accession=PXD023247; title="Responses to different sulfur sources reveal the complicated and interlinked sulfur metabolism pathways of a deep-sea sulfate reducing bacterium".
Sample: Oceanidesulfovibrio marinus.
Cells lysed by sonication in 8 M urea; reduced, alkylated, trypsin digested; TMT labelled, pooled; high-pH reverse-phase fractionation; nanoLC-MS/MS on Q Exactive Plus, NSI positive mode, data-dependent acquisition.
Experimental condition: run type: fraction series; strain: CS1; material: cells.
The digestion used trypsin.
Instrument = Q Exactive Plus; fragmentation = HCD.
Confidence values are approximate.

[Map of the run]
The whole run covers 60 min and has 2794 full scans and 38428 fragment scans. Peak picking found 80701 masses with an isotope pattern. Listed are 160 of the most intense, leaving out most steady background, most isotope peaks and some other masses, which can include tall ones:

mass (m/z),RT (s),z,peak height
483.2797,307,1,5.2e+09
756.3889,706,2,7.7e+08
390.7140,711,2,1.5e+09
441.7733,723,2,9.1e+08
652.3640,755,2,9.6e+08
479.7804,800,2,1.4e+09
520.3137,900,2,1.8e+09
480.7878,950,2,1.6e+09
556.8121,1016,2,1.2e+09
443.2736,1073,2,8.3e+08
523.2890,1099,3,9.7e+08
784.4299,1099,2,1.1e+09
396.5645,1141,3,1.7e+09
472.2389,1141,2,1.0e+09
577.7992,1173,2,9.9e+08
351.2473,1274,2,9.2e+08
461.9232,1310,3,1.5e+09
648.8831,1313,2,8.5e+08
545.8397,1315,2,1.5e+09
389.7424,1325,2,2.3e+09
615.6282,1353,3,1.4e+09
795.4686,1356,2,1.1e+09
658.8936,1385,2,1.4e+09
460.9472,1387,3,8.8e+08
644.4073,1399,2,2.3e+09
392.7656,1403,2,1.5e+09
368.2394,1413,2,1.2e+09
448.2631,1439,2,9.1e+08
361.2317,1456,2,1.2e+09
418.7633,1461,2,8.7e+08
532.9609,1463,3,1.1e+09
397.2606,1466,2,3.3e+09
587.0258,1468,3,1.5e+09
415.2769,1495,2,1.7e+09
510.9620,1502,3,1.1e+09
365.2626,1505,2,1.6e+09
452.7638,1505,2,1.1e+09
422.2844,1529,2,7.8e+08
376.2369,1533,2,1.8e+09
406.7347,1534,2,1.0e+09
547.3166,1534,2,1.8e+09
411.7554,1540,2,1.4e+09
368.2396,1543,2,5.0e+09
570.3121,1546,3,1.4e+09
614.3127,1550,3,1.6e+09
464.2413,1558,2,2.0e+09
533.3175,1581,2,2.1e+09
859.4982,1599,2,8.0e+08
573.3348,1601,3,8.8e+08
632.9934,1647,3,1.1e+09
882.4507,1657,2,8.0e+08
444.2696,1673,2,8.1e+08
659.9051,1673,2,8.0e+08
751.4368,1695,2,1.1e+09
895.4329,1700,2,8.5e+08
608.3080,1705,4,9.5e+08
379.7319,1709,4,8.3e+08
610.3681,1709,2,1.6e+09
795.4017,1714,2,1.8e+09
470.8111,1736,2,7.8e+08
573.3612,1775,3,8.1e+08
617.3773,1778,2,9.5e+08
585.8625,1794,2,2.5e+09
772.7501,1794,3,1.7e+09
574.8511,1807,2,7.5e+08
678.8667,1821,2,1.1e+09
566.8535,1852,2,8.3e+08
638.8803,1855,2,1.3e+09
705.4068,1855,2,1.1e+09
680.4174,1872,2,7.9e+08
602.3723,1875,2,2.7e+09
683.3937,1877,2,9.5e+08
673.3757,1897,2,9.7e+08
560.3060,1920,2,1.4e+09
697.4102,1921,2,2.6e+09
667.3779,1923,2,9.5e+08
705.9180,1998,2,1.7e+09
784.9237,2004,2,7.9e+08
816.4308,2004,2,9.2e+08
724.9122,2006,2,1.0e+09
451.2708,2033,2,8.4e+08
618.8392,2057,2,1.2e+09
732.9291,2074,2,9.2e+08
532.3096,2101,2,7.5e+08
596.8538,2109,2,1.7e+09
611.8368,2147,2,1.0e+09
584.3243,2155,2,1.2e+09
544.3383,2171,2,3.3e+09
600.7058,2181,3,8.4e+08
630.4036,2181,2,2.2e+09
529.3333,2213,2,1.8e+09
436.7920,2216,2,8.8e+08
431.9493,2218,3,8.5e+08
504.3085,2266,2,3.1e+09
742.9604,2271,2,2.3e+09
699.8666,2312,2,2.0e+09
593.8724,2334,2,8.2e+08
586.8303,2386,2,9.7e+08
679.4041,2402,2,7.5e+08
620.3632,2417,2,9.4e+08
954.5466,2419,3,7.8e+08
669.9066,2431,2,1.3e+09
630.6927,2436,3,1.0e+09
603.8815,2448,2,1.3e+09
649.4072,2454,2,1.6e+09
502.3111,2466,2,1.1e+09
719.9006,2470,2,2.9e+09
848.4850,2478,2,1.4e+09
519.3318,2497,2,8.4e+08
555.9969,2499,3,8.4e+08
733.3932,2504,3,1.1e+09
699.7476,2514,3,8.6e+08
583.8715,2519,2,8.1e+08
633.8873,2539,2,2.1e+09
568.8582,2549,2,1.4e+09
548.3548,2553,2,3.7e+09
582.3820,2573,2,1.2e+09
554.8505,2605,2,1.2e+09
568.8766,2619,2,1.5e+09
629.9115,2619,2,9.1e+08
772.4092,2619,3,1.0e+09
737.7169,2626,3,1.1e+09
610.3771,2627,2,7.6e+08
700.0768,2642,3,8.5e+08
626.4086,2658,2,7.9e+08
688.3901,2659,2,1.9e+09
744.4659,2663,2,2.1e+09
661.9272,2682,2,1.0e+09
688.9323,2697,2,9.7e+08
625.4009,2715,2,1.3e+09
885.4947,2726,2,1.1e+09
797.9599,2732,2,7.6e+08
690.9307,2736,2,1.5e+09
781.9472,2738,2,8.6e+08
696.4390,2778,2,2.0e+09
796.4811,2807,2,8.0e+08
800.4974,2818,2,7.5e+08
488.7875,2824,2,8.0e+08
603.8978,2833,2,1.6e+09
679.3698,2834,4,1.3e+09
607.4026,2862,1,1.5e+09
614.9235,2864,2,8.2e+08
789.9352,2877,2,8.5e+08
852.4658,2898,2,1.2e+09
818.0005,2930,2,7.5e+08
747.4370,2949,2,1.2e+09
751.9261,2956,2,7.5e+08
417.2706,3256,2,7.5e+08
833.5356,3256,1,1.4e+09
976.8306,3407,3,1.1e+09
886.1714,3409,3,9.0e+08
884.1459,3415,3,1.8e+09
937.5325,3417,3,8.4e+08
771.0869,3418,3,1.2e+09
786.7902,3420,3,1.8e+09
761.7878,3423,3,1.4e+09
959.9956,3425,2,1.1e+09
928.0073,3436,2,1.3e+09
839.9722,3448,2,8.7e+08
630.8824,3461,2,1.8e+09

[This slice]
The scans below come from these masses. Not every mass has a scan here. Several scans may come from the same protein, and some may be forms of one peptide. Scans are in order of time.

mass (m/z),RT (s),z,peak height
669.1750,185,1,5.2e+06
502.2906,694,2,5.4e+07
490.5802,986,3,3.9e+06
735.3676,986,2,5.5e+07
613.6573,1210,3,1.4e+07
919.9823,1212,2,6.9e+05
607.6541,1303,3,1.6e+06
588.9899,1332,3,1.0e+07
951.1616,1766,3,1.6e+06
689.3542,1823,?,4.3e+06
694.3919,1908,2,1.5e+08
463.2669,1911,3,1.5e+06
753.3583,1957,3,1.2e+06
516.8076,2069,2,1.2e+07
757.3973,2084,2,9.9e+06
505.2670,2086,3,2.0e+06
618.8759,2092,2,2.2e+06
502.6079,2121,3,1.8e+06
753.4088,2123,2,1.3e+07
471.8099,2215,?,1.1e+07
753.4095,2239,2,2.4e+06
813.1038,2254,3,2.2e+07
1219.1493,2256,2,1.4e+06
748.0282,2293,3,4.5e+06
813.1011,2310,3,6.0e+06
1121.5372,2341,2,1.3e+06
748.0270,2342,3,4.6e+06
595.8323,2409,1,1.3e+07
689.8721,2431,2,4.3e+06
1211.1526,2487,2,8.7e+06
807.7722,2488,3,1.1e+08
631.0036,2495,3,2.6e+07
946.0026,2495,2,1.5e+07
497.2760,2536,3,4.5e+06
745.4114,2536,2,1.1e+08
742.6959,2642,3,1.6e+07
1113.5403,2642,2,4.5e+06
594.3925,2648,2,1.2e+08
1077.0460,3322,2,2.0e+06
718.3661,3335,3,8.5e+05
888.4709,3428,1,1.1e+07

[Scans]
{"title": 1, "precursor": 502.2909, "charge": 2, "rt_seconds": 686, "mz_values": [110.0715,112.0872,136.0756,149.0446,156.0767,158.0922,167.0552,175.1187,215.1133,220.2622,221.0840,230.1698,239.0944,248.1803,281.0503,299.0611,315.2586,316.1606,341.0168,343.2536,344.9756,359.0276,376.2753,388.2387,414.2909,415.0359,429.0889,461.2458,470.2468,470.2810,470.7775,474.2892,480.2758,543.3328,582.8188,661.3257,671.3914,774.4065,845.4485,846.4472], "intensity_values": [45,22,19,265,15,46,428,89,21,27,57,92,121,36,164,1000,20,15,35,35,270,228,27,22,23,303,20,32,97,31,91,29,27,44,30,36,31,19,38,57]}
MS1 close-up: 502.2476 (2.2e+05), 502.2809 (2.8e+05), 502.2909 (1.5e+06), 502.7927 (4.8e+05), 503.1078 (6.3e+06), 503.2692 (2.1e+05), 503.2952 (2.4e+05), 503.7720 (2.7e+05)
Assignment: (tmt)-LAEQTGR (0.90)
Source protein: Pyrroline-5-carboxylate reductase (proC, A0A6P1ZEE9)
Fragment matches: 230.17 cleaved tag | 175.12 y1 | 158.09 y1-NH3 | 543.33 b3 | 661.33 y6 | 343.25 b1 | 461.25 y4 | 671.39 b4 | 414.29 b2 | 112.09 immonium R-NH3 | 215.11 y2-NH3 | 315.26 a1 | 316.16 y3-NH3

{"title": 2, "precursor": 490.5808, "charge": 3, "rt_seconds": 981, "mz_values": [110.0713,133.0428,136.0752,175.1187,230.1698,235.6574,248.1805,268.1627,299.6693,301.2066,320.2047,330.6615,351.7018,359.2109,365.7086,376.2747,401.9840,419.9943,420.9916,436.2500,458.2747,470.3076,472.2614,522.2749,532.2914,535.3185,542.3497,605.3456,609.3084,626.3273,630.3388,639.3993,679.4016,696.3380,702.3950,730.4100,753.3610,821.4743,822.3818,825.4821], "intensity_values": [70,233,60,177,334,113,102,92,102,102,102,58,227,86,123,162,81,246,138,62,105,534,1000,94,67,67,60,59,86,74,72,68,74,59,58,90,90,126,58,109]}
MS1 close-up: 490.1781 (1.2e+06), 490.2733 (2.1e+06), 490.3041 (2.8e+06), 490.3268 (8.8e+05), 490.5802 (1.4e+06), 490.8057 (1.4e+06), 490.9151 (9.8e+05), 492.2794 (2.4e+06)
Assignment: (tmt)-EYSSGSC(cam)PVVR (0.99)
Source protein: Pyrroline-5-carboxylate reductase (proC, A0A6P1ZEE9)
Fragment matches: 470.31 y4 | 230.17 cleaved tag | 133.04 immonium C(cam) | 175.12 y1 | 235.66 y4++ | 522.27 b2 | 753.36 b5 | 609.31 b3 | 359.21 b1 | 630.34 y5 | 136.08 immonium Y | 696.34 b4 | 822.38 b6-H2O

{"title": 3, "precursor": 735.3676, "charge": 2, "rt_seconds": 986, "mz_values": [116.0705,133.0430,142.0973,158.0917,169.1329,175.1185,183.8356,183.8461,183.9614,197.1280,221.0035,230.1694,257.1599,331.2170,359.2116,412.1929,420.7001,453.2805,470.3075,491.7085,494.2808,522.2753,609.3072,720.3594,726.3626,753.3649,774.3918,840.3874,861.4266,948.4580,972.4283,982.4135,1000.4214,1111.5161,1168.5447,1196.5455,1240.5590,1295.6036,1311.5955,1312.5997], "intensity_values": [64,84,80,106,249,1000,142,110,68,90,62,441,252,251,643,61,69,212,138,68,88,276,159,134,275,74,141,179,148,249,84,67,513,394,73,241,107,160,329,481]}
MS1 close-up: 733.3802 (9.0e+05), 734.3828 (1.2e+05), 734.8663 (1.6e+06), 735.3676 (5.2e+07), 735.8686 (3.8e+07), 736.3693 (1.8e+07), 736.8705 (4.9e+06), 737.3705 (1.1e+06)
Same neutral mass as scan 2, in a different charge state and at about the same time. Shared peaks include scan 2's b1, b2, b3, b5, y1 and y4.
Assignment: (tmt)-EYSSGSC(cam)PVVR (0.99)
Source protein: Pyrroline-5-carboxylate reductase (proC, A0A6P1ZEE9)
Fragment matches: 175.12 y1 | 359.21 b1 | 1000.42 b7 | 230.17 cleaved tag | 1111.52 y10 | 522.28 b2 | 726.36 precursor-H2O++ | 257.16 y2-NH3 | 331.22 a1 | 169.13 internal-PV-CO | 948.46 y9 | 1196.55 b9 | 453.28 y4-NH3 | 840.39 b6 | 1295.60 b10 | 609.31 b3 | 861.43 y8 | 774.39 y7 | 470.31 y4 | 158.09 y1-NH3 | 197.13 internal-PV | 494.28 a2 | 972.43 a7 | 133.04 immonium C(cam) | 753.36 b5 | 1168.54 a9 | 982.41 b7-H2O

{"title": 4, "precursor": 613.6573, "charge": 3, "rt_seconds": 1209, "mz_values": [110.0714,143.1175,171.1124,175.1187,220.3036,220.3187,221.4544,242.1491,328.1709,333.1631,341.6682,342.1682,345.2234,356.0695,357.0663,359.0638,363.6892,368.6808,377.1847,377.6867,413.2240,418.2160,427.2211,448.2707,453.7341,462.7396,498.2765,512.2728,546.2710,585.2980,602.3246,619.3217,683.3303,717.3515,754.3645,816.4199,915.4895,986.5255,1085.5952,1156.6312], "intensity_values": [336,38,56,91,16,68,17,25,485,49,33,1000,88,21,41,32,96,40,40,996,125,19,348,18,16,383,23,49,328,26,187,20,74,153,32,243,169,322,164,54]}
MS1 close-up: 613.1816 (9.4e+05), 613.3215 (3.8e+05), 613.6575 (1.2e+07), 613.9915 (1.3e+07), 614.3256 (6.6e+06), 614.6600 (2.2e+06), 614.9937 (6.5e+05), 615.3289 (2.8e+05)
Assignment: (tmt)-SNDHAVAVVDQEGIR (0.99)
Source protein: HD family phosphohydrolase (DQK91_03820, A0A6P1ZL16)
Fragment matches: 342.17 b4++ | 377.69 b5++ | 462.74 b7++ | 427.22 b6++ | 110.07 immonium H | 546.27 b3 | 986.53 y9 | 816.42 y7 | 602.32 y5 | 915.49 y8 | 1085.60 y10 | 717.35 y6 | 175.12 y1 | 345.22 y3 | 683.33 b4 | 171.11 internal-AV | 1156.63 y11 | 333.16 b4-H2O++ | 512.27 b8++ | 368.68 b5-H2O++ | 143.12 internal-AV-CO | 754.36 b5 | 585.30 y5-NH3 | 242.15 internal-AVA | 619.32 b10++ | 418.22 b6-H2O++ | 453.73 b7-H2O++

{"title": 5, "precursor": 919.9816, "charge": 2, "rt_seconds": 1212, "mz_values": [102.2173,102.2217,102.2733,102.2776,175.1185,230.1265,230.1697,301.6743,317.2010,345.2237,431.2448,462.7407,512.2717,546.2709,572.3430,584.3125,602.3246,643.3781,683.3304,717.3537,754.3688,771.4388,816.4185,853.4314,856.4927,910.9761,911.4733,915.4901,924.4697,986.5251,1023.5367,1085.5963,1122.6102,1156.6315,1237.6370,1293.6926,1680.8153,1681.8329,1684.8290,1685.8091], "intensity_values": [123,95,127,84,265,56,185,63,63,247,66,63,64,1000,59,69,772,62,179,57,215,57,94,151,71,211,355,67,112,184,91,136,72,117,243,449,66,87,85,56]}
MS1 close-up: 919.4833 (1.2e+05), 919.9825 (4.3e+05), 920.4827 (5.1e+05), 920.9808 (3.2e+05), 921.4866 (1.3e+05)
Same neutral mass as scan 4, at another charge and at about the same time. Shared peaks include scan 4's y3, y5, y6, y7, y8, y9, y10 and y11.
Assignment: (tmt)-SNDHAVAVVDQEGIR (0.99)
Source protein: HD family phosphohydrolase (DQK91_03820, A0A6P1ZL16)
Fragment matches: 546.27 b3 | 602.32 y5 | 1293.69 y12 | 911.47 precursor-NH3++ | 175.12 y1 | 345.22 y3 | 1237.64 b10 | 754.37 b5 | 910.98 precursor-H2O++ | 230.17 cleaved tag | 986.53 y9 | 683.33 b4 | 853.43 b6 | 1085.60 y10 | 1156.63 y11 | 924.47 b7 | 816.42 y7 | 1023.54 b8 | 1122.61 b9 | 584.31 y5-H2O | 915.49 y8 | 431.24 b2 | 512.27 b8++ | 462.74 b7++ | 317.20 b1 | 717.35 y6

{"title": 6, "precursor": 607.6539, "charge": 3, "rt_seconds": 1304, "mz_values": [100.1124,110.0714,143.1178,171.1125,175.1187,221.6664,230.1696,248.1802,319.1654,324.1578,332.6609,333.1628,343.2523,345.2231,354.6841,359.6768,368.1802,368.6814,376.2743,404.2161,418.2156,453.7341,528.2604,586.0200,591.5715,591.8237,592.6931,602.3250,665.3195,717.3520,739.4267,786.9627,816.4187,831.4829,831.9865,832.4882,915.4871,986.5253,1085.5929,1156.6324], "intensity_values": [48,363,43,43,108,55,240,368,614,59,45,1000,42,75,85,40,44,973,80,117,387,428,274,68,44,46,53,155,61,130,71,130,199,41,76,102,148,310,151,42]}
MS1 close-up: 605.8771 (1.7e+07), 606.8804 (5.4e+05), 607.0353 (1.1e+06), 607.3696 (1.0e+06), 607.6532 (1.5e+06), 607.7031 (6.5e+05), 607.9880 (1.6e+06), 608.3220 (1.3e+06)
Assignment: (tmt)-S(-h2o)NDHAVAVVDQEGIR (0.45); alternatively (tmt)-SND(-h2o)HAVAVVDQEGIR (0.40)
Source protein: HD family phosphohydrolase (DQK91_03820, A0A6P1ZL16)
Fragment matches for the first candidate: 333.16 b4++ | 368.68 b5++ | 453.73 b7++ | 418.22 b6++ | 110.07 immonium H | 986.53 y9 | 528.26 b3 | 230.17 cleaved tag | 816.42 y7 | 602.33 y5 | 1085.59 y10 | 915.49 y8 | 717.35 y6 | 175.12 y1 | 345.22 y3 | 665.32 b4 | 324.16 b4-H2O++ | 143.12 internal-AV-CO | 171.11 internal-AV | 1156.63 y11 | 359.68 b5-H2O++

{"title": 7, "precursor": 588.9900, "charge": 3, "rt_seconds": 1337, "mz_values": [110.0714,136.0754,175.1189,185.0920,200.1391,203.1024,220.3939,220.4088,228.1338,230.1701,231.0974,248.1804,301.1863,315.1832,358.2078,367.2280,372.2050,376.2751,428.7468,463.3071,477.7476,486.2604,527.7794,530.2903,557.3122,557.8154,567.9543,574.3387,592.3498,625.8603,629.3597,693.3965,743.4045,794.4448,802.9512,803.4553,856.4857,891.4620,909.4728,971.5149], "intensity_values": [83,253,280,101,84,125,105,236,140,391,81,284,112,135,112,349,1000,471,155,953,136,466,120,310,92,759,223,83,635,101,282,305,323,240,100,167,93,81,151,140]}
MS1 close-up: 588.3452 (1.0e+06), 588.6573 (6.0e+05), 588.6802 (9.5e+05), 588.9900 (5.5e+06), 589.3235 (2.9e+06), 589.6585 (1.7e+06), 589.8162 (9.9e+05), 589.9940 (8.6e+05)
Assignment: (tmt)-HYVNLDTTESK(tmt) (0.99)
Source protein: DUF3473 domain-containing protein (DQK91_12425, A0A6P1ZJR9)
Fragment matches: 372.21 b4++ | 463.31 y2 | 592.35 y3 | 376.28 y1 | 486.26 b6++ | 230.17 cleaved tag | 367.23 b1 | 743.40 b4 | 530.29 b2 | 693.40 y4 | 629.36 b3 | 136.08 immonium Y | 794.44 y5 | 428.75 b5++ | 909.47 y6 | 228.13 internal-NL | 971.51 b6 | 477.75 b6-NH3++ | 315.18 b3++ | 203.10 internal-TT | 527.78 b7-H2O++ | 185.09 internal-TT-H2O | 856.49 b5 | 200.14 internal-NL-CO | 110.07 immonium H | 574.34 y3-H2O | 231.10 internal-TE | 891.46 y6-H2O

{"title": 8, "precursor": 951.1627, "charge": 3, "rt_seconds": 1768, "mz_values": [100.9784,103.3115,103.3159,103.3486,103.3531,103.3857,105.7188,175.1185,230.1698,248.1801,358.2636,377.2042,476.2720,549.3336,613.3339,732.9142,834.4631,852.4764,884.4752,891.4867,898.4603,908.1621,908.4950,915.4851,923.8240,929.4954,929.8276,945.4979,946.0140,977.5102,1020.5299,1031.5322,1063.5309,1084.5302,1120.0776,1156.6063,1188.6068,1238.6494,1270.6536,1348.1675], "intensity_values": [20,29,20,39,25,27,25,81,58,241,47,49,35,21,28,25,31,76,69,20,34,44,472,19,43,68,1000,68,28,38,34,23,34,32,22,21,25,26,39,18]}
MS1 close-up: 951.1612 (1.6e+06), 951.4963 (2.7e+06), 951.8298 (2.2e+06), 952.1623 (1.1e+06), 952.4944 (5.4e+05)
Assignment: no peptide assigned

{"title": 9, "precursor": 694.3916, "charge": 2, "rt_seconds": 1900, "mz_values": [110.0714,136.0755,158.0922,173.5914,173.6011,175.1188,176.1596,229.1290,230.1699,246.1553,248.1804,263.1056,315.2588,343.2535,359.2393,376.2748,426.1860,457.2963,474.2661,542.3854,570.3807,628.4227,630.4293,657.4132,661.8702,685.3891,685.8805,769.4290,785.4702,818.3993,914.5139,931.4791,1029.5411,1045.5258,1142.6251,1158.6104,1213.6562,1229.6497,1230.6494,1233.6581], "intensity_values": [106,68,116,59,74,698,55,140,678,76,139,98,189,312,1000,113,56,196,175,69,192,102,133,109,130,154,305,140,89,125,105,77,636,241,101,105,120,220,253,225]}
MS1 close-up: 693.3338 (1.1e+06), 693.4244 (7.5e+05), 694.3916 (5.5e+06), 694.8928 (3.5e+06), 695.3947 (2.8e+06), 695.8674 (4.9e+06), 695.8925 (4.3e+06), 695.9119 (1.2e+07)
Assignment: (tmt)-LNLSQEDLAR (0.99)
Source protein: Chromosome partitioning protein ParB (DQK91_04125, A0A6P1ZJU7)
Fragment matches: 359.24 y3 | 175.12 y1 | 230.17 cleaved tag | 1029.54 b7 | 343.25 b1 | 685.88 precursor-NH3++ | 1045.53 y9 | 457.30 b2 | 570.38 b3 | 315.26 a1 | 474.27 y4 | 685.39 precursor-H2O++ | 229.13 y2-NH3 | 818.40 y7 | 1213.66 b9 | 158.09 y1-NH3 | 657.41 b4 | 914.51 b6 | 1142.63 b8 | 785.47 b5 | 931.48 y8 | 246.16 y2 | 542.39 a3

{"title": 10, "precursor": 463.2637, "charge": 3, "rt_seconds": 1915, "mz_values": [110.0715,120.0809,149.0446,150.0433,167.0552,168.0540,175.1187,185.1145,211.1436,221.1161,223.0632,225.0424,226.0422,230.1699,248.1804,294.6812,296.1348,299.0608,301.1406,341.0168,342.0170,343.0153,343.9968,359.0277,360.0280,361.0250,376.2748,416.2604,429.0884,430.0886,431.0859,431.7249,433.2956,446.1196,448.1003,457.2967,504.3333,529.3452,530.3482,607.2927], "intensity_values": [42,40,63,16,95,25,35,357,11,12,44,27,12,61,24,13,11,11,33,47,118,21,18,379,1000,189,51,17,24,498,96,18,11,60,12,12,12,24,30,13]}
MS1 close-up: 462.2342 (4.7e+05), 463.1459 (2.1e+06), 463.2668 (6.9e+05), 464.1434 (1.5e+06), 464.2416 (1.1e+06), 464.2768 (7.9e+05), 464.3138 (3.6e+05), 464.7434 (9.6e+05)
Assignment: (tmt)-LNLSQEDLAR (0.60)
Source protein: Chromosome partitioning protein ParB (DQK91_04125, A0A6P1ZJU7), if the peptide is right
Fragment matches: 230.17 cleaved tag | 175.12 y1 | 457.30 b2

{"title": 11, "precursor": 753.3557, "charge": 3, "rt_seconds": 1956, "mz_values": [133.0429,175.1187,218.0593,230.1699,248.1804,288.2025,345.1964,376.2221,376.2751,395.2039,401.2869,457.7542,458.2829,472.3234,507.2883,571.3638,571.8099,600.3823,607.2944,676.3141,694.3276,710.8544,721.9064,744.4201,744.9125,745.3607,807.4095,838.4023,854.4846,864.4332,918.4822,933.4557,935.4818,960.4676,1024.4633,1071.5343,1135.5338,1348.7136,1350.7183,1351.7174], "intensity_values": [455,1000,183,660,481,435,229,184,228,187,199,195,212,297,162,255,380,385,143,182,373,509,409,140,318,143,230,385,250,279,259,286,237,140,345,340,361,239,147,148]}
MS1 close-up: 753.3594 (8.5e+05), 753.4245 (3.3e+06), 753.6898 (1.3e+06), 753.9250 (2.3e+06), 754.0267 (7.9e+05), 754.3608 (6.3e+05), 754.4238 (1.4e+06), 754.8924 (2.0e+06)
Assignment: (tmt)-M(ox)ETSLGC(cam)VGC(cam)GNM(ox)GAAILR (0.99)
Source protein: Pyrroline-5-carboxylate reductase (proC, A0A6P1ZEE9)
Fragment matches: 175.12 y1 | 230.17 cleaved tag | 133.04 immonium C(cam) | 288.20 y2 | 600.38 y6 | 694.33 b4 | 1135.53 y11 | 1024.46 b7 | 1071.53 y11-CH4SO | 472.32 y4 | 864.43 b6 | 918.48 y9 | 854.48 y9-CH4SO | 807.41 b5 | 401.29 y3 | 676.31 b4-H2O | 607.29 b3 | 960.47 b7-CH4SO

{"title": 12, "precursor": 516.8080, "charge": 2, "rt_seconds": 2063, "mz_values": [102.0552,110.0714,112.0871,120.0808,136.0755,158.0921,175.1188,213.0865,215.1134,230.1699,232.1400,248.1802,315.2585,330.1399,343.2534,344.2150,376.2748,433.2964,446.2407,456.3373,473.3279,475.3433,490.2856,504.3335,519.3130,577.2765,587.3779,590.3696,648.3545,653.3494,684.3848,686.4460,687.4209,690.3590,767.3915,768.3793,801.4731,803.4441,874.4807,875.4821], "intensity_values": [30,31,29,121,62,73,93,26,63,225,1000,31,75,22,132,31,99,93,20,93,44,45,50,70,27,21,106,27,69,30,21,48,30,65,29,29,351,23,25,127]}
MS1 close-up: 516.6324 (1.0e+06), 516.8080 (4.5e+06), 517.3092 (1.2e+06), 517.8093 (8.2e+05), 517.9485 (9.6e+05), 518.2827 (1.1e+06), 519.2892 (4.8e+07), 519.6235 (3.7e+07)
Assignment: (tmt)-ILMVDGR (0.99)
Source protein: Uncharacterized protein (E8L03_20605, A0ABX6NKF5)
Fragment matches: 232.14 y2 | 801.47 b5 | 230.17 cleaved tag | 343.25 b1 | 587.38 b3 | 175.12 y1 | 456.34 b2 | 315.26 a1 | 158.09 y1-NH3 | 690.36 y6 | 215.11 y2-NH3 | 686.45 b4 | 112.09 immonium R-NH3 | 330.14 y3-NH3 | 577.28 y5

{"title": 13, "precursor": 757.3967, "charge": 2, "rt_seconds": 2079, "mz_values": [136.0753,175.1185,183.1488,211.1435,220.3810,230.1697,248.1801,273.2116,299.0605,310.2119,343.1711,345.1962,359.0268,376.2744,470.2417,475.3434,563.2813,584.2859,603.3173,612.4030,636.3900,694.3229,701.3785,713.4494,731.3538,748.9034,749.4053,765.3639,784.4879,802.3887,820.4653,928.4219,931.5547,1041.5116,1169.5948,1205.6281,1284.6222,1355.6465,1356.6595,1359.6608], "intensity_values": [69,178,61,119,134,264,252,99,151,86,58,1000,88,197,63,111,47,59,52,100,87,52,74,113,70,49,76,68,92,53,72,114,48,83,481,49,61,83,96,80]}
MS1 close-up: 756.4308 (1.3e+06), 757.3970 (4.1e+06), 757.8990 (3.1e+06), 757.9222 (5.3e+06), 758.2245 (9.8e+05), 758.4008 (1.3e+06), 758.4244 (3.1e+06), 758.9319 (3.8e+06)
Assignment: (tmt)-N(deam)GYEAYIINAR (0.99)
Source protein: HD family phosphohydrolase (DQK91_03820, A0A6P1ZL16)
Fragment matches: 345.20 b1 | 1169.59 y10 | 230.17 cleaved tag | 175.12 y1 | 928.42 b6 | 1041.51 b7 | 820.47 y7 | 136.08 immonium Y | 765.36 b5 | 343.17 y3-NH3 | 694.32 b4

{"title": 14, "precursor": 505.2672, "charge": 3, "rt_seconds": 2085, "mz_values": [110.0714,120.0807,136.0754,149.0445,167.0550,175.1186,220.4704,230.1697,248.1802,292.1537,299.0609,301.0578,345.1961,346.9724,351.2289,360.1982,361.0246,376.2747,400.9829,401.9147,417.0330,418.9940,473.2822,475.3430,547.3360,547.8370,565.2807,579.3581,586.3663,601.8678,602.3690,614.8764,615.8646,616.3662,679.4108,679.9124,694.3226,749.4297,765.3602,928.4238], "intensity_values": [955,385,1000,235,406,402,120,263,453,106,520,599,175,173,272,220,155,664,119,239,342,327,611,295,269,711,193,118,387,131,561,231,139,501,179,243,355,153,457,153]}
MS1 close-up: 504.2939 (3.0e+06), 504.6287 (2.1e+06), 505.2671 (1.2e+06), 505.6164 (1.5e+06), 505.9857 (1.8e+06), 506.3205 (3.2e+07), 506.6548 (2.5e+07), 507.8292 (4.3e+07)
Same neutral mass as scan 13, at another charge and at about the same time. The peaks in common include scan 13's b1, b4, b5, b6 and y1.
Assignment: (tmt)-N(deam)GYEAYIINAR (0.99)
Source protein: HD family phosphohydrolase (DQK91_03820, A0A6P1ZL16)
Fragment matches: 136.08 immonium Y | 473.28 y4 | 765.36 b5 | 175.12 y1 | 586.37 y5 | 694.32 b4 | 230.17 cleaved tag | 360.20 y3 | 565.28 b3 | 345.20 b1 | 749.43 y6 | 928.42 b6

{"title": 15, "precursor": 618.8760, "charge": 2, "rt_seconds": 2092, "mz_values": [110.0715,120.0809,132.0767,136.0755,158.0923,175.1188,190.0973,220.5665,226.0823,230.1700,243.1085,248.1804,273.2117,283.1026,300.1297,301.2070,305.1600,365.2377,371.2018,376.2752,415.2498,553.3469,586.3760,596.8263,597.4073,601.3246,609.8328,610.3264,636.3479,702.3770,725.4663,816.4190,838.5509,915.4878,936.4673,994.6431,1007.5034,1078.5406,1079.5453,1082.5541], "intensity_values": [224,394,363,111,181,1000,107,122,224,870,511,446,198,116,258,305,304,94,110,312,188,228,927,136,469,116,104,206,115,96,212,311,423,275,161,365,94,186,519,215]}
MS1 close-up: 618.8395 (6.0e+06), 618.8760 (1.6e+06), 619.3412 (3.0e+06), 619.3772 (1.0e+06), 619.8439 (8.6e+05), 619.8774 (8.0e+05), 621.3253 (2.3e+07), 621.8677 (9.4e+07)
Assignment: NQGVLQPILVR (0.99)
Source protein: Chromosome partitioning protein ParB (DQK91_04125, A0A6P1ZJU7)
Fragment matches: 175.12 y1 | 243.11 b2 | 597.41 y5 | 838.55 y7 | 994.64 y9 | 300.13 b3 | 226.08 b2-NH3 | 725.47 y6 | 158.09 y1-NH3 | 283.10 b3-NH3

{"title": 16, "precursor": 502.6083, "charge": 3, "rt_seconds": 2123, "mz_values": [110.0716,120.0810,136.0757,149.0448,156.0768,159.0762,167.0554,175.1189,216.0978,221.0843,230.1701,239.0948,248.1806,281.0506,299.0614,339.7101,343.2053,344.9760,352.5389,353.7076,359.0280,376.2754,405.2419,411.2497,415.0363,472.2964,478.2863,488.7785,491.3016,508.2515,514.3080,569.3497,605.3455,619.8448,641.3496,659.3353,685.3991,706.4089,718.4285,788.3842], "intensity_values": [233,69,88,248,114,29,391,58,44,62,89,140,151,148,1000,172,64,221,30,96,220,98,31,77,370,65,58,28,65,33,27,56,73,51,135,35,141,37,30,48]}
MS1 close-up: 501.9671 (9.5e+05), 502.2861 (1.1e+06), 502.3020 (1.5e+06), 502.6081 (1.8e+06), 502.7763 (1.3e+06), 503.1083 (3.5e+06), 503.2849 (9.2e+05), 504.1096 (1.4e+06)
Assignment: (tmt)-FTYM(ox)LNDK(tmt) (0.90)
Source protein: HD family phosphohydrolase (DQK91_03820, A0A6P1ZL16)
Fragment matches: 641.35 b3 | 376.28 y1 | 230.17 cleaved tag | 136.08 immonium Y | 605.35 y3 | 120.08 immonium F | 491.30 y2 | 478.29 b2 | 788.38 b4 | 718.43 y4

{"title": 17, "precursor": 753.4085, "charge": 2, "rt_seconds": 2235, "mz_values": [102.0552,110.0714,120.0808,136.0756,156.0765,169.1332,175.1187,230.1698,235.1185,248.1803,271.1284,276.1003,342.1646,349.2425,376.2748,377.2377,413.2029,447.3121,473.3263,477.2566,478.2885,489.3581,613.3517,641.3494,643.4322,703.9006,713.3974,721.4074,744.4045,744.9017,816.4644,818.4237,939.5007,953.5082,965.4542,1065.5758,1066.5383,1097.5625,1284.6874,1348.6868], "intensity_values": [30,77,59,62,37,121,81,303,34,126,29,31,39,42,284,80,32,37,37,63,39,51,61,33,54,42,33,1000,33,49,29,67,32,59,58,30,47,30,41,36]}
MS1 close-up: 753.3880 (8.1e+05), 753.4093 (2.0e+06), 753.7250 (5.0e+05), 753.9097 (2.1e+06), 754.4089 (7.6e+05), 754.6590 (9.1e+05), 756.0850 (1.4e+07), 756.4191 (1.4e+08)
The same neutral mass as scan 16, in a different charge state, but 2 min later. Recurring here: that scan's b2, b3 and y1.
Assignment: (tmt)-FTYM(ox)LNDK(tmt) (0.99)
Source protein: HD family phosphohydrolase (DQK91_03820, A0A6P1ZL16)
Fragment matches: 721.41 precursor-CH4SO++ | 230.17 cleaved tag | 376.27 y1 | 377.24 b1 | 136.08 immonium Y | 613.35 a3 | 120.08 immonium F | 744.90 precursor-NH3++ | 1066.54 b7-CH4SO | 349.24 a1 | 478.29 b2 | 641.35 b3 | 744.40 precursor-H2O++ | 1065.58 y7-CH4SO

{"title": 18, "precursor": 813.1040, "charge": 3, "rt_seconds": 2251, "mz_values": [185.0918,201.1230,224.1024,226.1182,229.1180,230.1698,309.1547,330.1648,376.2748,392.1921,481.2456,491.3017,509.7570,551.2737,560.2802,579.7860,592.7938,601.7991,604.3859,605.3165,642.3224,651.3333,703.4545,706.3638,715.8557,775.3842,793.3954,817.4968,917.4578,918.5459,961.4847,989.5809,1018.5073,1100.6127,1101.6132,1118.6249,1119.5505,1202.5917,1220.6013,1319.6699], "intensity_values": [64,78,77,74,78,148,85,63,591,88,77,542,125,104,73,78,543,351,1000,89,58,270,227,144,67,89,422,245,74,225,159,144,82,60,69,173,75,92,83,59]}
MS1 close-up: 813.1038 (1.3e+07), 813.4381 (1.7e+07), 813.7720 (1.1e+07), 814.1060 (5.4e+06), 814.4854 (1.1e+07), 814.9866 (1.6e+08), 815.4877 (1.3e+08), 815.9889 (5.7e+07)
Assignment: (tmt)-EM(ox)VTSPAGTTVEATNVLDK(tmt) (0.99)
Source protein: Pyrroline-5-carboxylate reductase (proC, A0A6P1ZEE9)
Fragment matches: 604.39 y3 | 376.27 y1 | 491.30 y2 | 793.40 b5 | 817.50 y5 | 703.45 y4 | 918.55 y6 | 1118.62 y8 | 961.48 b7 | 230.17 cleaved tag | 706.36 b4 | 989.58 y7 | 1202.59 b10-H2O | 605.32 b3 | 775.38 b5-H2O | 1220.60 b10 | 1018.51 b8 | 229.12 internal-VE | 201.12 internal-VT | 1119.55 b9 | 226.12 internal-PAG | 1101.61 y8-H2O iso1 | 185.09 internal-SP | 330.16 internal-TVE | 1100.61 y8-H2O | 1319.67 b11

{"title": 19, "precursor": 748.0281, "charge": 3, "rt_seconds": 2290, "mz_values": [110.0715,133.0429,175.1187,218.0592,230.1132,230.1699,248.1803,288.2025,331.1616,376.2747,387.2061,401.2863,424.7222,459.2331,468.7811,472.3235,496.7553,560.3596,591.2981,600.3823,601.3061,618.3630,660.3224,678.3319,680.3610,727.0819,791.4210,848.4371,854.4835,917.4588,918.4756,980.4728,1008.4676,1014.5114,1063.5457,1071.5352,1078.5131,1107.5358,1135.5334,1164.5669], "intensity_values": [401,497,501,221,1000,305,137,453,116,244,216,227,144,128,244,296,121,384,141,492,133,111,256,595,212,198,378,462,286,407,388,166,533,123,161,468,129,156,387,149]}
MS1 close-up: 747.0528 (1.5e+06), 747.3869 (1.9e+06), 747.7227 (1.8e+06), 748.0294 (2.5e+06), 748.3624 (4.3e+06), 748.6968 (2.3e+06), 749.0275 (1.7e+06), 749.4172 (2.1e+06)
Compared with scan 11, the neutral mass is about 15.98 Da lighter. The peaks in common include that scan's y1, y2, y3, y4, y6, y9 and y11. Moved by the same mass: scan 11's b3 to 591.30, b4 to 678.33, b5 to 791.42, b6 to 848.44, b7 to 1008.47.
Assignment: (tmt)-METSLGC(cam)VGC(cam)GNM(ox)GAAILR (0.99)
Source protein: Pyrroline-5-carboxylate reductase (proC, A0A6P1ZEE9)
Fragment matches: 678.33 b4 | 1008.47 b7 | 175.12 y1 | 133.04 immonium C(cam) | 600.38 y6 | 1071.54 y11-CH4SO | 848.44 b6 | 288.20 y2 | 918.48 y9 | 1135.53 y11 | 791.42 b5 | 230.17 cleaved tag | 472.32 y4 | 854.48 y9-CH4SO | 660.32 b4-H2O | 401.29 y3 | 218.06 internal-GC(cam) | 980.47 a7 | 1107.54 b8 | 1164.57 b9 | 591.30 b3 | 1078.51 y10 | 1014.51 y10-CH4SO

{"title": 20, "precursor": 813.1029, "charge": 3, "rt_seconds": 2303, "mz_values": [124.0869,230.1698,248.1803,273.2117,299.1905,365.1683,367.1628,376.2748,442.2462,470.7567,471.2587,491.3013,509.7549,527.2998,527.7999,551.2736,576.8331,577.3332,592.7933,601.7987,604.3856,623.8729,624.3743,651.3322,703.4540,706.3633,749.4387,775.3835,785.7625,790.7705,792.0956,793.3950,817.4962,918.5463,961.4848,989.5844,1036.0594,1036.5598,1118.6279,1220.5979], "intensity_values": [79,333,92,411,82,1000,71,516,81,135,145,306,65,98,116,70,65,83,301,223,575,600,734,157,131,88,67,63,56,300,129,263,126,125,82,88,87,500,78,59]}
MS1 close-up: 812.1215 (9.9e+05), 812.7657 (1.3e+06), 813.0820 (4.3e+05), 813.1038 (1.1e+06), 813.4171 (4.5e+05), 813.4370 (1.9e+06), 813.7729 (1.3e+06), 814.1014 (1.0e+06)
The same precursor as scan 18. Recurring here: scan 18's y1, y2, y3, y4, y5, y6, y7 and y8.
Assignment: (tmt)-EM(ox)VTSPAGTTVEATNVLDK(tmt) (0.99)
Source protein: Pyrroline-5-carboxylate reductase (proC, A0A6P1ZEE9)
Fragment matches: 604.39 y3 | 376.27 y1 | 230.17 cleaved tag | 491.30 y2 | 793.40 b5 | 703.45 y4 | 817.50 y5 | 918.55 y6 | 989.58 y7 | 706.36 b4 | 961.48 b7 | 442.25 b2-CH4SO | 1118.63 y8 | 775.38 b5-H2O | 1220.60 b10

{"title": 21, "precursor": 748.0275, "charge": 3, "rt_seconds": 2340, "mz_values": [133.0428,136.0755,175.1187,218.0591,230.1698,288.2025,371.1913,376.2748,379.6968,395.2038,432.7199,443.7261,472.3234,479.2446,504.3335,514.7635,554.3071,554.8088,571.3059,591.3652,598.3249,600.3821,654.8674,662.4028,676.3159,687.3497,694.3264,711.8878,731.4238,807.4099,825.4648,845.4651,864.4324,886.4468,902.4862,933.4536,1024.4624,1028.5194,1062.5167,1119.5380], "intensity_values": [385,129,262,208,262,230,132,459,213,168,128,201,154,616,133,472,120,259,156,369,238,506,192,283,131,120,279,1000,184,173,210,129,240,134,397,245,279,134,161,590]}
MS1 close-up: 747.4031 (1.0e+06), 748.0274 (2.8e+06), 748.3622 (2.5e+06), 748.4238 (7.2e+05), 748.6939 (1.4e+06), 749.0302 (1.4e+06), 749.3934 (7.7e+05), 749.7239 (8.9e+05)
Same precursor as scan 19. A modification may sit on another residue here, which would move the fragments between the two sites. The peaks in common include that scan's y1, y2, y4 and y6.
Assignment: (tmt)-M(ox)ETSLGC(cam)VGC(cam)GNMGAAILR (0.99)
Source protein: Pyrroline-5-carboxylate reductase (proC, A0A6P1ZEE9)
Fragment matches: 1119.54 y11 | 600.38 y6 | 902.49 y9 | 133.04 immonium C(cam) | 1024.46 b7 | 694.33 b4 | 175.12 y1 | 230.17 cleaved tag | 864.43 b6 | 288.20 y2 | 731.42 y7 | 807.41 b5 | 1062.52 y10 | 472.32 y4 | 676.32 b4-H2O | 845.47 y8

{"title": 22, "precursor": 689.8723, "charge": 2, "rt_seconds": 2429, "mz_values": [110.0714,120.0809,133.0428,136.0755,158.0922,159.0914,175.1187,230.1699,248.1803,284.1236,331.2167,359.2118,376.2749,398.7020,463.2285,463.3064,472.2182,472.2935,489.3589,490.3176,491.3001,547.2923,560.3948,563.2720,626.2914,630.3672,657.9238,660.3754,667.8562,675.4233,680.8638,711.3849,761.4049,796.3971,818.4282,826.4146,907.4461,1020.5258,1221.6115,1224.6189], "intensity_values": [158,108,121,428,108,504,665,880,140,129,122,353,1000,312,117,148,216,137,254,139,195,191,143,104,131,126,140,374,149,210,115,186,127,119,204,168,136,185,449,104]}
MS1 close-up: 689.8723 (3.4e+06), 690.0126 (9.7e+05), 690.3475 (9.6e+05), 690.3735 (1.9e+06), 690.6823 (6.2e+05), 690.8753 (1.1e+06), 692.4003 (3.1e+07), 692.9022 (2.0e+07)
Assignment: (tmt)-ELSAMGWTVR (0.99)
Source protein: Uncharacterized protein (E8L03_20605, A0ABX6NKF5)
Fragment matches: 230.17 cleaved tag | 175.12 y1 | 159.09 immonium W | 359.21 b1 | 818.43 b6 | 1020.53 y9 | 472.29 b2 | 907.45 y8 | 761.40 b5 | 630.37 b4 | 331.22 a1 | 680.86 precursor-H2O++ | 158.09 y1-NH3

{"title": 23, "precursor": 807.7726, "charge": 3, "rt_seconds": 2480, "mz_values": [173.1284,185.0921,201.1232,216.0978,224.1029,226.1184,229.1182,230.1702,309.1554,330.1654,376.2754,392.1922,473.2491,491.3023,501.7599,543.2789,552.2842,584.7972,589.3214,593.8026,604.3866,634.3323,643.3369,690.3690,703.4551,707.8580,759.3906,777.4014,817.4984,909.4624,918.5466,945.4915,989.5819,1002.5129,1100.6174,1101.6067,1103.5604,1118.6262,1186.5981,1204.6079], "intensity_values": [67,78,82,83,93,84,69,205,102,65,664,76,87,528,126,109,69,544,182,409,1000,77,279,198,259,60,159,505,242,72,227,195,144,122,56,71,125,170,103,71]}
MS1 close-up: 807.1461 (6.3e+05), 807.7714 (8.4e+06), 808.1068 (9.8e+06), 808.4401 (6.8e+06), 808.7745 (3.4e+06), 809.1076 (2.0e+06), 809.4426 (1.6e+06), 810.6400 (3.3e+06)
Against scan 20, the neutral mass is about 15.99 Da lighter. The peaks in common include that scan's y1, y2, y3, y4, y5, y6, y7 and y8. Moved by the same mass: that scan's b4 to 690.37, b5 to 777.40, b7 to 945.49, b10 to 1204.61.
Assignment: (tmt)-EMVTSPAGTTVEATNVLDK(tmt) (0.99)
Source protein: Pyrroline-5-carboxylate reductase (proC, A0A6P1ZEE9)
Fragment matches: 604.39 y3 | 376.28 y1 | 491.30 y2 | 777.40 b5 | 703.46 y4 | 817.50 y5 | 918.55 y6 | 230.17 cleaved tag | 690.37 b4 | 945.49 b7 | 589.32 b3 | 1118.63 y8 | 759.39 b5-H2O | 989.58 y7 | 1103.56 b9 | 1002.51 b8 | 1186.60 b10-H2O | 226.12 internal-PAG | 216.10 internal-TN | 201.12 internal-VT | 185.09 internal-SP | 1204.61 b10 | 1101.61 y8-NH3 | 229.12 internal-VE | 173.13 internal-VT-CO | 330.17 internal-TVE | 1100.62 y8-H2O

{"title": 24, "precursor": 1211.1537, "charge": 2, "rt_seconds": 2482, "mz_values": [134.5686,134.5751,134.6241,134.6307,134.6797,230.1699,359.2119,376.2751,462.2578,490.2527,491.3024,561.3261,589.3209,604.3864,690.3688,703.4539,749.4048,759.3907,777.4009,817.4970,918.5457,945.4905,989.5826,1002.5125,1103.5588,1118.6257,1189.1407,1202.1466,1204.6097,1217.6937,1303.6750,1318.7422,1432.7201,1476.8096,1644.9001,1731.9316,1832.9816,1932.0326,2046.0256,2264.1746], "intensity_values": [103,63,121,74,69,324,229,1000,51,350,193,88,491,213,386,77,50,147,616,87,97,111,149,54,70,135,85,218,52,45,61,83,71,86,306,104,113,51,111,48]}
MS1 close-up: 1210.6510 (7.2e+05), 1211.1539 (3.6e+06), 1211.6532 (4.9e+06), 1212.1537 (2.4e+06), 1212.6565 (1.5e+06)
Same neutral mass as scan 23, at another charge and at about the same time. Shared peaks include that scan's y1, y2, y3, y4, y5, y6, y7 and y8.
Assignment: (tmt)-EMVTSPAGTTVEATNVLDK(tmt) (0.99)
Source protein: Pyrroline-5-carboxylate reductase (proC, A0A6P1ZEE9)
Fragment matches: 376.28 y1 | 777.40 b5 | 589.32 b3 | 690.37 b4 | 490.25 b2 | 230.17 cleaved tag | 1644.90 y14 | 359.21 b1 | 1202.15 precursor-H2O++ | 604.39 y3 | 491.30 y2 | 989.58 y7 | 759.39 b5-H2O | 1118.63 y8 | 1832.98 y16 | 945.49 b7 | 2046.03 b18 | 1731.93 y15 | 918.55 y6 | 561.33 a3 | 817.50 y5 | 1476.81 y12 | 1318.74 y10 | 703.45 y4 | 1432.72 b12 | 1103.56 b9 | 1303.68 b11 | 1002.51 b8 | 1204.61 b10 | 462.26 a2 | 1932.03 y17 | 749.40 a5 | 1217.69 y9

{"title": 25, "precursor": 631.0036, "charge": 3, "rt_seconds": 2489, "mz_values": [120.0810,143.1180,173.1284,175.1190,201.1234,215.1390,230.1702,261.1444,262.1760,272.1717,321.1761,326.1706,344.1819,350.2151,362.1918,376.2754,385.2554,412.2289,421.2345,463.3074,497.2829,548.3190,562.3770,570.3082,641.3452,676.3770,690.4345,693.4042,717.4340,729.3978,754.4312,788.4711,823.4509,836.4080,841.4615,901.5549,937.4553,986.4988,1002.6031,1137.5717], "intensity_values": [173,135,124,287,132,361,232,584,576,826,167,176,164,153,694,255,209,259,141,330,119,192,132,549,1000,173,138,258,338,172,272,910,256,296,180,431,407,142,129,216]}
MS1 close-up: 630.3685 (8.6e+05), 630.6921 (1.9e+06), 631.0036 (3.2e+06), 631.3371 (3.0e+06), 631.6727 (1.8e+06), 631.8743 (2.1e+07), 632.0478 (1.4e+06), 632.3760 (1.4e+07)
Assignment: (tmt)-GGPEAISLTC(cam)QYLPR (0.99)
Source protein: HD family phosphohydrolase (DQK91_03820, A0A6P1ZL16)
Fragment matches: 641.35 b5 | 272.17 y2 | 570.31 b4 | 937.46 y7 | 836.41 y6 | 175.12 y1 | 754.43 b6 | 823.45 b7-H2O | 230.17 cleaved tag | 1137.57 y9 | 385.26 y3 | 548.32 y4 | 841.46 b7 | 676.38 y5

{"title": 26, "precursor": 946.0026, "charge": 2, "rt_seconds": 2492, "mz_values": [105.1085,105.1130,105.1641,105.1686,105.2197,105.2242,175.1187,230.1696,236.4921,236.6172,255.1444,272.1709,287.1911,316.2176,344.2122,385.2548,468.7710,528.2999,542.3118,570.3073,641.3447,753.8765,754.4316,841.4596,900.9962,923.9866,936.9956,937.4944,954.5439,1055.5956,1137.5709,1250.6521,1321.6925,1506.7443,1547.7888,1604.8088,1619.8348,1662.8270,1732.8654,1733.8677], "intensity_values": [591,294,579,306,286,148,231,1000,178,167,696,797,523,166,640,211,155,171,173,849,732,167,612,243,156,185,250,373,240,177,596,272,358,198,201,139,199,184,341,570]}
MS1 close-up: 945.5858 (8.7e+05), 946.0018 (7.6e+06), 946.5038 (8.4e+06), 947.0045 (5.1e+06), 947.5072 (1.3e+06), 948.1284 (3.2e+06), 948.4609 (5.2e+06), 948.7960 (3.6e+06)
Same neutral mass as scan 25, at another charge and at about the same time. The peaks in common include scan 25's b4, b5, b6, b7, y1, y2, y3 and y9.
Assignment: (tmt)-GGPEAISLTC(cam)QYLPR (0.99)
Source protein: HD family phosphohydrolase (DQK91_03820, A0A6P1ZL16)
Fragment matches: 230.17 cleaved tag | 570.31 b4 | 272.17 y2 | 641.34 b5 | 255.14 y2-NH3 | 344.21 b2 | 754.43 b6 | 1137.57 y9 | 287.19 b1 | 937.49 precursor-NH3++ | 1321.69 y11 | 1250.65 y10 | 937.00 precursor-H2O++ | 841.46 b7 | 954.54 b8 | 175.12 y1 | 385.25 y3 | 1547.79 y13 | 1619.83 b13 | 1506.74 b12 | 1055.60 b9 | 542.31 a4 | 316.22 a2 | 1604.81 y14

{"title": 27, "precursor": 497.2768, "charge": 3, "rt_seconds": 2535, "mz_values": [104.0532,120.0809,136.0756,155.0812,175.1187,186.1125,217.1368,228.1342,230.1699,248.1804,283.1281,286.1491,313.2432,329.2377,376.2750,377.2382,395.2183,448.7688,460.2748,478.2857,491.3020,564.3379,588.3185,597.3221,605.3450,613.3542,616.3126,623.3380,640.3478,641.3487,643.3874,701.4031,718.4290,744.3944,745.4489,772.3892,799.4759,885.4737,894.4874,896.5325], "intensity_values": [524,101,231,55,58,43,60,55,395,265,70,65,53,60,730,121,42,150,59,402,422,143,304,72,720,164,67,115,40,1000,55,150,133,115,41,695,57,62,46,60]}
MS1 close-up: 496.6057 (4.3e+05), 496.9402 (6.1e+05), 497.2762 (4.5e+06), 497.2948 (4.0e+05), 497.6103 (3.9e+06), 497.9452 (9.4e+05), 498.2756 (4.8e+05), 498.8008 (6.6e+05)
Against scan 17, this peptide measures about 15.99 Da lighter. Shared peaks include that scan's b1, b2, b3 and y1.
Assignment: (tmt)-FTYMLNDK(tmt) (0.99)
Source protein: HD family phosphohydrolase (DQK91_03820, A0A6P1ZL16)
Fragment matches: 641.35 b3 | 376.28 y1 | 605.35 y3 | 772.39 b4 | 104.05 immonium M | 491.30 y2 | 478.29 b2 | 230.17 cleaved tag | 588.32 y3-NH3 | 136.08 immonium Y | 613.35 a3 | 701.40 y4-NH3 | 718.43 y4 | 377.24 b1 | 623.34 b3-H2O | 744.39 a4 | 120.08 immonium F | 885.47 b5 | 460.27 b2-H2O | 228.13 internal-LN

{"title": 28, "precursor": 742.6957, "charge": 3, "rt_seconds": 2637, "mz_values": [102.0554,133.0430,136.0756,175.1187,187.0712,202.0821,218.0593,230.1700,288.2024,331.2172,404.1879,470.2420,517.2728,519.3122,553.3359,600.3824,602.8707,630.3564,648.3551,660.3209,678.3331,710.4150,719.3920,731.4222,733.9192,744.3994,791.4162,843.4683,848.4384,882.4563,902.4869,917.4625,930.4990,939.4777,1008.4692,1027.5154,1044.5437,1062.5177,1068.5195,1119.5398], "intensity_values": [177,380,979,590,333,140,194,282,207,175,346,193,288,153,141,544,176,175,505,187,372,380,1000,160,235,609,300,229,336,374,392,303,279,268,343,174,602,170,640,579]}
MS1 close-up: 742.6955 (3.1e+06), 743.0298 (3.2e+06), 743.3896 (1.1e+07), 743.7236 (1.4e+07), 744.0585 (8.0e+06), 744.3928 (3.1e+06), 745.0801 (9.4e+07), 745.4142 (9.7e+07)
Compared with scan 21, this peptide measures about 16.00 Da lighter. Shared peaks include scan 21's y1, y2, y6, y7, y9, y10 and y11. Moved by the same mass: scan 21's b4 to 678.33, b5 to 791.42, b6 to 848.44, b7 to 1008.47.
Assignment: (tmt)-METSLGC(cam)VGC(cam)GNMGAAILR (0.99)
Source protein: Pyrroline-5-carboxylate reductase (proC, A0A6P1ZEE9)
Fragment matches: 175.12 y1 | 1119.54 y11 | 600.38 y6 | 902.49 y9 | 133.04 immonium C(cam) | 678.33 b4 | 1008.47 b7 | 848.44 b6 | 791.42 b5 | 230.17 cleaved tag | 288.20 y2 | 660.32 b4-H2O | 102.06 immonium E | 1062.52 y10 | 731.42 y7

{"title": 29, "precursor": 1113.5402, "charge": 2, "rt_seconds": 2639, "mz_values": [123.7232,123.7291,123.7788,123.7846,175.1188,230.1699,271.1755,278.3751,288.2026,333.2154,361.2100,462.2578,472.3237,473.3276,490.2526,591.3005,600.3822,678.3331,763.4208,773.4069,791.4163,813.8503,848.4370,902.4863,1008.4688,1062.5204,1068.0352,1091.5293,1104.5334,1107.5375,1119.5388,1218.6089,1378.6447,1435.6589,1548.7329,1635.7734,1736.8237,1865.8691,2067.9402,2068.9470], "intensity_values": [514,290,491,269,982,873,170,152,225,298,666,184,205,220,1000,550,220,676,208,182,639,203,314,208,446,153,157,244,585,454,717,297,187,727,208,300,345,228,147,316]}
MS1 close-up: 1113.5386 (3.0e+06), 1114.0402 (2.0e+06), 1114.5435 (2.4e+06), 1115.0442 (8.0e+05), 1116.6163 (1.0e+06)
The same neutral mass as scan 28, at another charge and at about the same time. Recurring here: that scan's b6, b7, y1, y2, y6, y9, y10 and y11.
Assignment: (tmt)-METSLGC(cam)VGC(cam)GNMGAAILR (0.99)
Source protein: Pyrroline-5-carboxylate reductase (proC, A0A6P1ZEE9)
Fragment matches: 490.25 b2 | 175.12 y1 | 230.17 cleaved tag | 1435.66 y14 | 1119.54 y11 | 678.33 b4 | 361.21 b1 | 791.42 b5 | 1104.53 precursor-H2O++ | 591.30 b3 | 1107.54 b8 | 1008.47 b7 | 1736.82 y17 | 848.44 b6 | 1635.77 y16 | 333.22 a1 | 1218.61 y12 | 1865.87 y18 | 288.20 y2 | 600.38 y6 | 1548.73 y15 | 902.49 y9 | 763.42 a5 | 472.32 y4 | 1378.64 y13 | 462.26 a2 | 773.41 b5-H2O | 271.18 y2-NH3 | 1062.52 y10

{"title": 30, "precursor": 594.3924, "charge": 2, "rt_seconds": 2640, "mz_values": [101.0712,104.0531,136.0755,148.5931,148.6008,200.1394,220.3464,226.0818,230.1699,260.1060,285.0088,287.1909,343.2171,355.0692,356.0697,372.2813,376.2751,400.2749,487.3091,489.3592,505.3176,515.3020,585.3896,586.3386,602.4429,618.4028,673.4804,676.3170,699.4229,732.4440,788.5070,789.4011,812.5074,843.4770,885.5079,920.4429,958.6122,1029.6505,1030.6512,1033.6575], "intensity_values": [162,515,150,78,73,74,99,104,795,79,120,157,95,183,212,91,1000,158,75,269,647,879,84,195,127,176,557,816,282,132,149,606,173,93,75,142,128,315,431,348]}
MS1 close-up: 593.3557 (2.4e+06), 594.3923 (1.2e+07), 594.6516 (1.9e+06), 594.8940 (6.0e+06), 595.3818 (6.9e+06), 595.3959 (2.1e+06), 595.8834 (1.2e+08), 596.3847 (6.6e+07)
Assignment: (tmt)-GLDALLK(tmt) (0.99)
Source protein: Chromosome partitioning protein ParB (DQK91_04125, A0A6P1ZJU7)
Fragment matches: 376.28 y1 | 515.30 b3 | 230.17 cleaved tag | 673.48 y4 | 699.42 b5 | 489.36 y2 | 586.34 b4 | 812.51 b6 | 400.27 b2 | 287.19 b1 | 788.51 y5 | 602.44 y3 | 372.28 a2 | 585.39 precursor-H2O++ | 487.31 a3

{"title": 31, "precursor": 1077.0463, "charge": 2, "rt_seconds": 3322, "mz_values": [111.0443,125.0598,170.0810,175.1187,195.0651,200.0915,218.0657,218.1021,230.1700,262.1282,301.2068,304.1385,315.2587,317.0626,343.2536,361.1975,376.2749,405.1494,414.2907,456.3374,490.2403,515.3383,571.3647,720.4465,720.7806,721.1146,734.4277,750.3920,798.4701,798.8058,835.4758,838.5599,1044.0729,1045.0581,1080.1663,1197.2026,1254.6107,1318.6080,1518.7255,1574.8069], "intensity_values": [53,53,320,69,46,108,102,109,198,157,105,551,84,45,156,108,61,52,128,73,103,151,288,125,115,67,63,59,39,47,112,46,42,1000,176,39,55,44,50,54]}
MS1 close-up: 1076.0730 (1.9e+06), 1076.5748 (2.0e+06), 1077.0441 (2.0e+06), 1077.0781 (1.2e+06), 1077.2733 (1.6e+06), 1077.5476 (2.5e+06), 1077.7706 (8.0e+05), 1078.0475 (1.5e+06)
Assignment: (tmt)-ILDYTPINEIM(ox)DEWR (0.99)
Source protein: HD family phosphohydrolase (DQK91_03820, A0A6P1ZL16)
Fragment matches: 571.36 b3 | 230.17 cleaved tag | 343.25 b1 | 835.48 b5 | 361.20 y2 | 490.24 y3 | 315.26 a1 | 456.34 b2 | 175.12 y1 | 734.43 b4 | 1254.61 y10-CH4SO | 1518.73 y12-CH4SO | 1318.61 y10

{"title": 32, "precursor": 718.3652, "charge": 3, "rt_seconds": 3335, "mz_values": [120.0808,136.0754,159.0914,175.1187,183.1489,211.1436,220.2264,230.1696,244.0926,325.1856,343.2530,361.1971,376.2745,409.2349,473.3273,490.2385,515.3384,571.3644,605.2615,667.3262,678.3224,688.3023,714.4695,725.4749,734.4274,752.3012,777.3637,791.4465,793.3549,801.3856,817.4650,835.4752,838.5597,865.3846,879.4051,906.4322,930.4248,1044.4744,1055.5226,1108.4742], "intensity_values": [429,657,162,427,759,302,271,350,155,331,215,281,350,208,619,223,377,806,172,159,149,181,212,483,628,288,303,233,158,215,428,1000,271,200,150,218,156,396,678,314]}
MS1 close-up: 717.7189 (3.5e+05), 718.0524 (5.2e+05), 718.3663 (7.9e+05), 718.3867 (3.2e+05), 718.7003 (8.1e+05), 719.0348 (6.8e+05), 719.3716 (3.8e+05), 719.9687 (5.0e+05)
Same neutral mass as scan 31, at another charge and at about the same time. The peaks in common include that scan's b1, b3, b4, b5, y1, y2 and y3.
Assignment: (tmt)-ILDYTPINEIM(ox)DEWR (0.99)
Source protein: HD family phosphohydrolase (DQK91_03820, A0A6P1ZL16)
Fragment matches: 835.48 b5 | 571.36 b3 | 183.15 internal-PI-CO | 136.08 immonium Y | 734.43 b4 | 817.47 b5-H2O | 175.12 y1 | 1044.47 y8-CH4SO | 230.17 cleaved tag | 325.19 internal-PIN | 1108.47 y8 | 211.14 internal-PI | 752.30 y5 | 361.20 y2 | 490.24 y3 | 343.25 b1 | 801.39 y6-CH4SO | 865.38 y6 | 688.30 y5-CH4SO | 605.26 y4 | 159.09 immonium W | 930.42 y7-CH4SO | 244.09 internal-NE
Looks chimeric with: (tmt)-AITPILPSAEDFPFTM(ox)R (3+, m/z 717.72): 515.34 b3 | 667.33 y5 | 725.47 b5 | 838.56 b6

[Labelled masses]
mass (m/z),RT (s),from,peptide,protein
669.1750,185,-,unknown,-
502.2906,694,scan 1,(tmt)-LAEQTGR,proC
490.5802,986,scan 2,(tmt)-EYSSGSC(cam)PVVR,proC
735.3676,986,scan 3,(tmt)-EYSSGSC(cam)PVVR,proC
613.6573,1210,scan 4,(tmt)-SNDHAVAVVDQEGIR,HD family phosphohydrolase (A0A6P1ZL16)
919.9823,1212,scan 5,(tmt)-SNDHAVAVVDQEGIR,HD family phosphohydrolase (A0A6P1ZL16)
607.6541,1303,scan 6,(tmt)-S(-h2o)NDHAVAVVDQEGIR (site uncertain),HD family phosphohydrolase (A0A6P1ZL16)
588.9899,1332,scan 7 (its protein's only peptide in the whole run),(tmt)-HYVNLDTTESK(tmt),DUF3473 domain-containing protein (A0A6P1ZJR9) (rests on one peptide)
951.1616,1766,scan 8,unknown,-
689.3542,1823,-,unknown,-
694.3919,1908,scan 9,(tmt)-LNLSQEDLAR,Chromosome partitioning protein ParB (A0A6P1ZJU7)
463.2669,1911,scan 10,(tmt)-LNLSQEDLAR (uncertain),"Chromosome partitioning protein ParB (A0A6P1ZJU7), if the peptide is right"
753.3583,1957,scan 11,(tmt)-M(ox)ETSLGC(cam)VGC(cam)GNM(ox)GAAILR,proC
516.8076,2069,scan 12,(tmt)-ILMVDGR,Uncharacterized protein (A0ABX6NKF5)
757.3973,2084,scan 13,(tmt)-N(deam)GYEAYIINAR,HD family phosphohydrolase (A0A6P1ZL16)
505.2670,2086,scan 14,(tmt)-N(deam)GYEAYIINAR,HD family phosphohydrolase (A0A6P1ZL16)
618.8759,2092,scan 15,NQGVLQPILVR,Chromosome partitioning protein ParB (A0A6P1ZJU7)
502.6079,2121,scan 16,(tmt)-FTYM(ox)LNDK(tmt),HD family phosphohydrolase (A0A6P1ZL16)
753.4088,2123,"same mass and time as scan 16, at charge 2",(tmt)-FTYM(ox)LNDK(tmt),HD family phosphohydrolase (A0A6P1ZL16)
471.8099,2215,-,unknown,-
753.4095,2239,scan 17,(tmt)-FTYM(ox)LNDK(tmt),HD family phosphohydrolase (A0A6P1ZL16)
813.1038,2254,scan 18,(tmt)-EM(ox)VTSPAGTTVEATNVLDK(tmt),proC
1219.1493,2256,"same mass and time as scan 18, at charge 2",(tmt)-EM(ox)VTSPAGTTVEATNVLDK(tmt),proC
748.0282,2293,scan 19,(tmt)-METSLGC(cam)VGC(cam)GNM(ox)GAAILR,proC
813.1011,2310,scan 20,(tmt)-EM(ox)VTSPAGTTVEATNVLDK(tmt),proC
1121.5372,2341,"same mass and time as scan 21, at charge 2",(tmt)-M(ox)ETSLGC(cam)VGC(cam)GNMGAAILR,proC
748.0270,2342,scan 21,(tmt)-M(ox)ETSLGC(cam)VGC(cam)GNMGAAILR,proC
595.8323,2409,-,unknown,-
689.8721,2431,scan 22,(tmt)-ELSAMGWTVR,Uncharacterized protein (A0ABX6NKF5)
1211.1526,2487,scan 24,(tmt)-EMVTSPAGTTVEATNVLDK(tmt),proC
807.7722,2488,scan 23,(tmt)-EMVTSPAGTTVEATNVLDK(tmt),proC
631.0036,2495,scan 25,(tmt)-GGPEAISLTC(cam)QYLPR,HD family phosphohydrolase (A0A6P1ZL16)
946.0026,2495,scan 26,(tmt)-GGPEAISLTC(cam)QYLPR,HD family phosphohydrolase (A0A6P1ZL16)
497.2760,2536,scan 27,(tmt)-FTYMLNDK(tmt),HD family phosphohydrolase (A0A6P1ZL16)
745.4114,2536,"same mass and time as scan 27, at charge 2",(tmt)-FTYMLNDK(tmt),HD family phosphohydrolase (A0A6P1ZL16)
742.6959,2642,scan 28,(tmt)-METSLGC(cam)VGC(cam)GNMGAAILR,proC
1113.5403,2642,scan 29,(tmt)-METSLGC(cam)VGC(cam)GNMGAAILR,proC
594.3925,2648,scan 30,(tmt)-GLDALLK(tmt),Chromosome partitioning protein ParB (A0A6P1ZJU7)
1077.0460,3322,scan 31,(tmt)-ILDYTPINEIM(ox)DEWR,HD family phosphohydrolase (A0A6P1ZL16)
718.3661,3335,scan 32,(tmt)-ILDYTPINEIM(ox)DEWR,HD family phosphohydrolase (A0A6P1ZL16)
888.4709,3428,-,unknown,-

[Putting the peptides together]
- Scans 1, 2, 3, 11, 18, 19, 20, 21, 23, 24, 28 and 29: 4 peptides of Pyrroline-5-carboxylate reductase (proC, A0A6P1ZEE9). These scans cover residues 1-19, 104-114, 212-218 and 225-243 of its 266 residues.
- Scans 4, 5, 6, 13, 14, 16, 17, 25, 26, 27, 31 and 32: 5 peptides of HD family phosphohydrolase (DQK91_03820, A0A6P1ZL16). These scans cover residues 18-28, 67-81, 110-124, 186-200 and 328-335 of its 439 residues.
- Scans 9, 15 and 30: 3 peptides of Chromosome partitioning protein ParB (DQK91_04125, A0A6P1ZJU7). These scans cover residues 11-17, 61-71 and 143-152 of its 303 residues. Scan 10 may belong here too.
- Scans 12 and 22: 2 peptides of Uncharacterized protein (E8L03_20605, A0ABX6NKF5). These scans cover residues 375-381 and 389-398 of its 401 residues.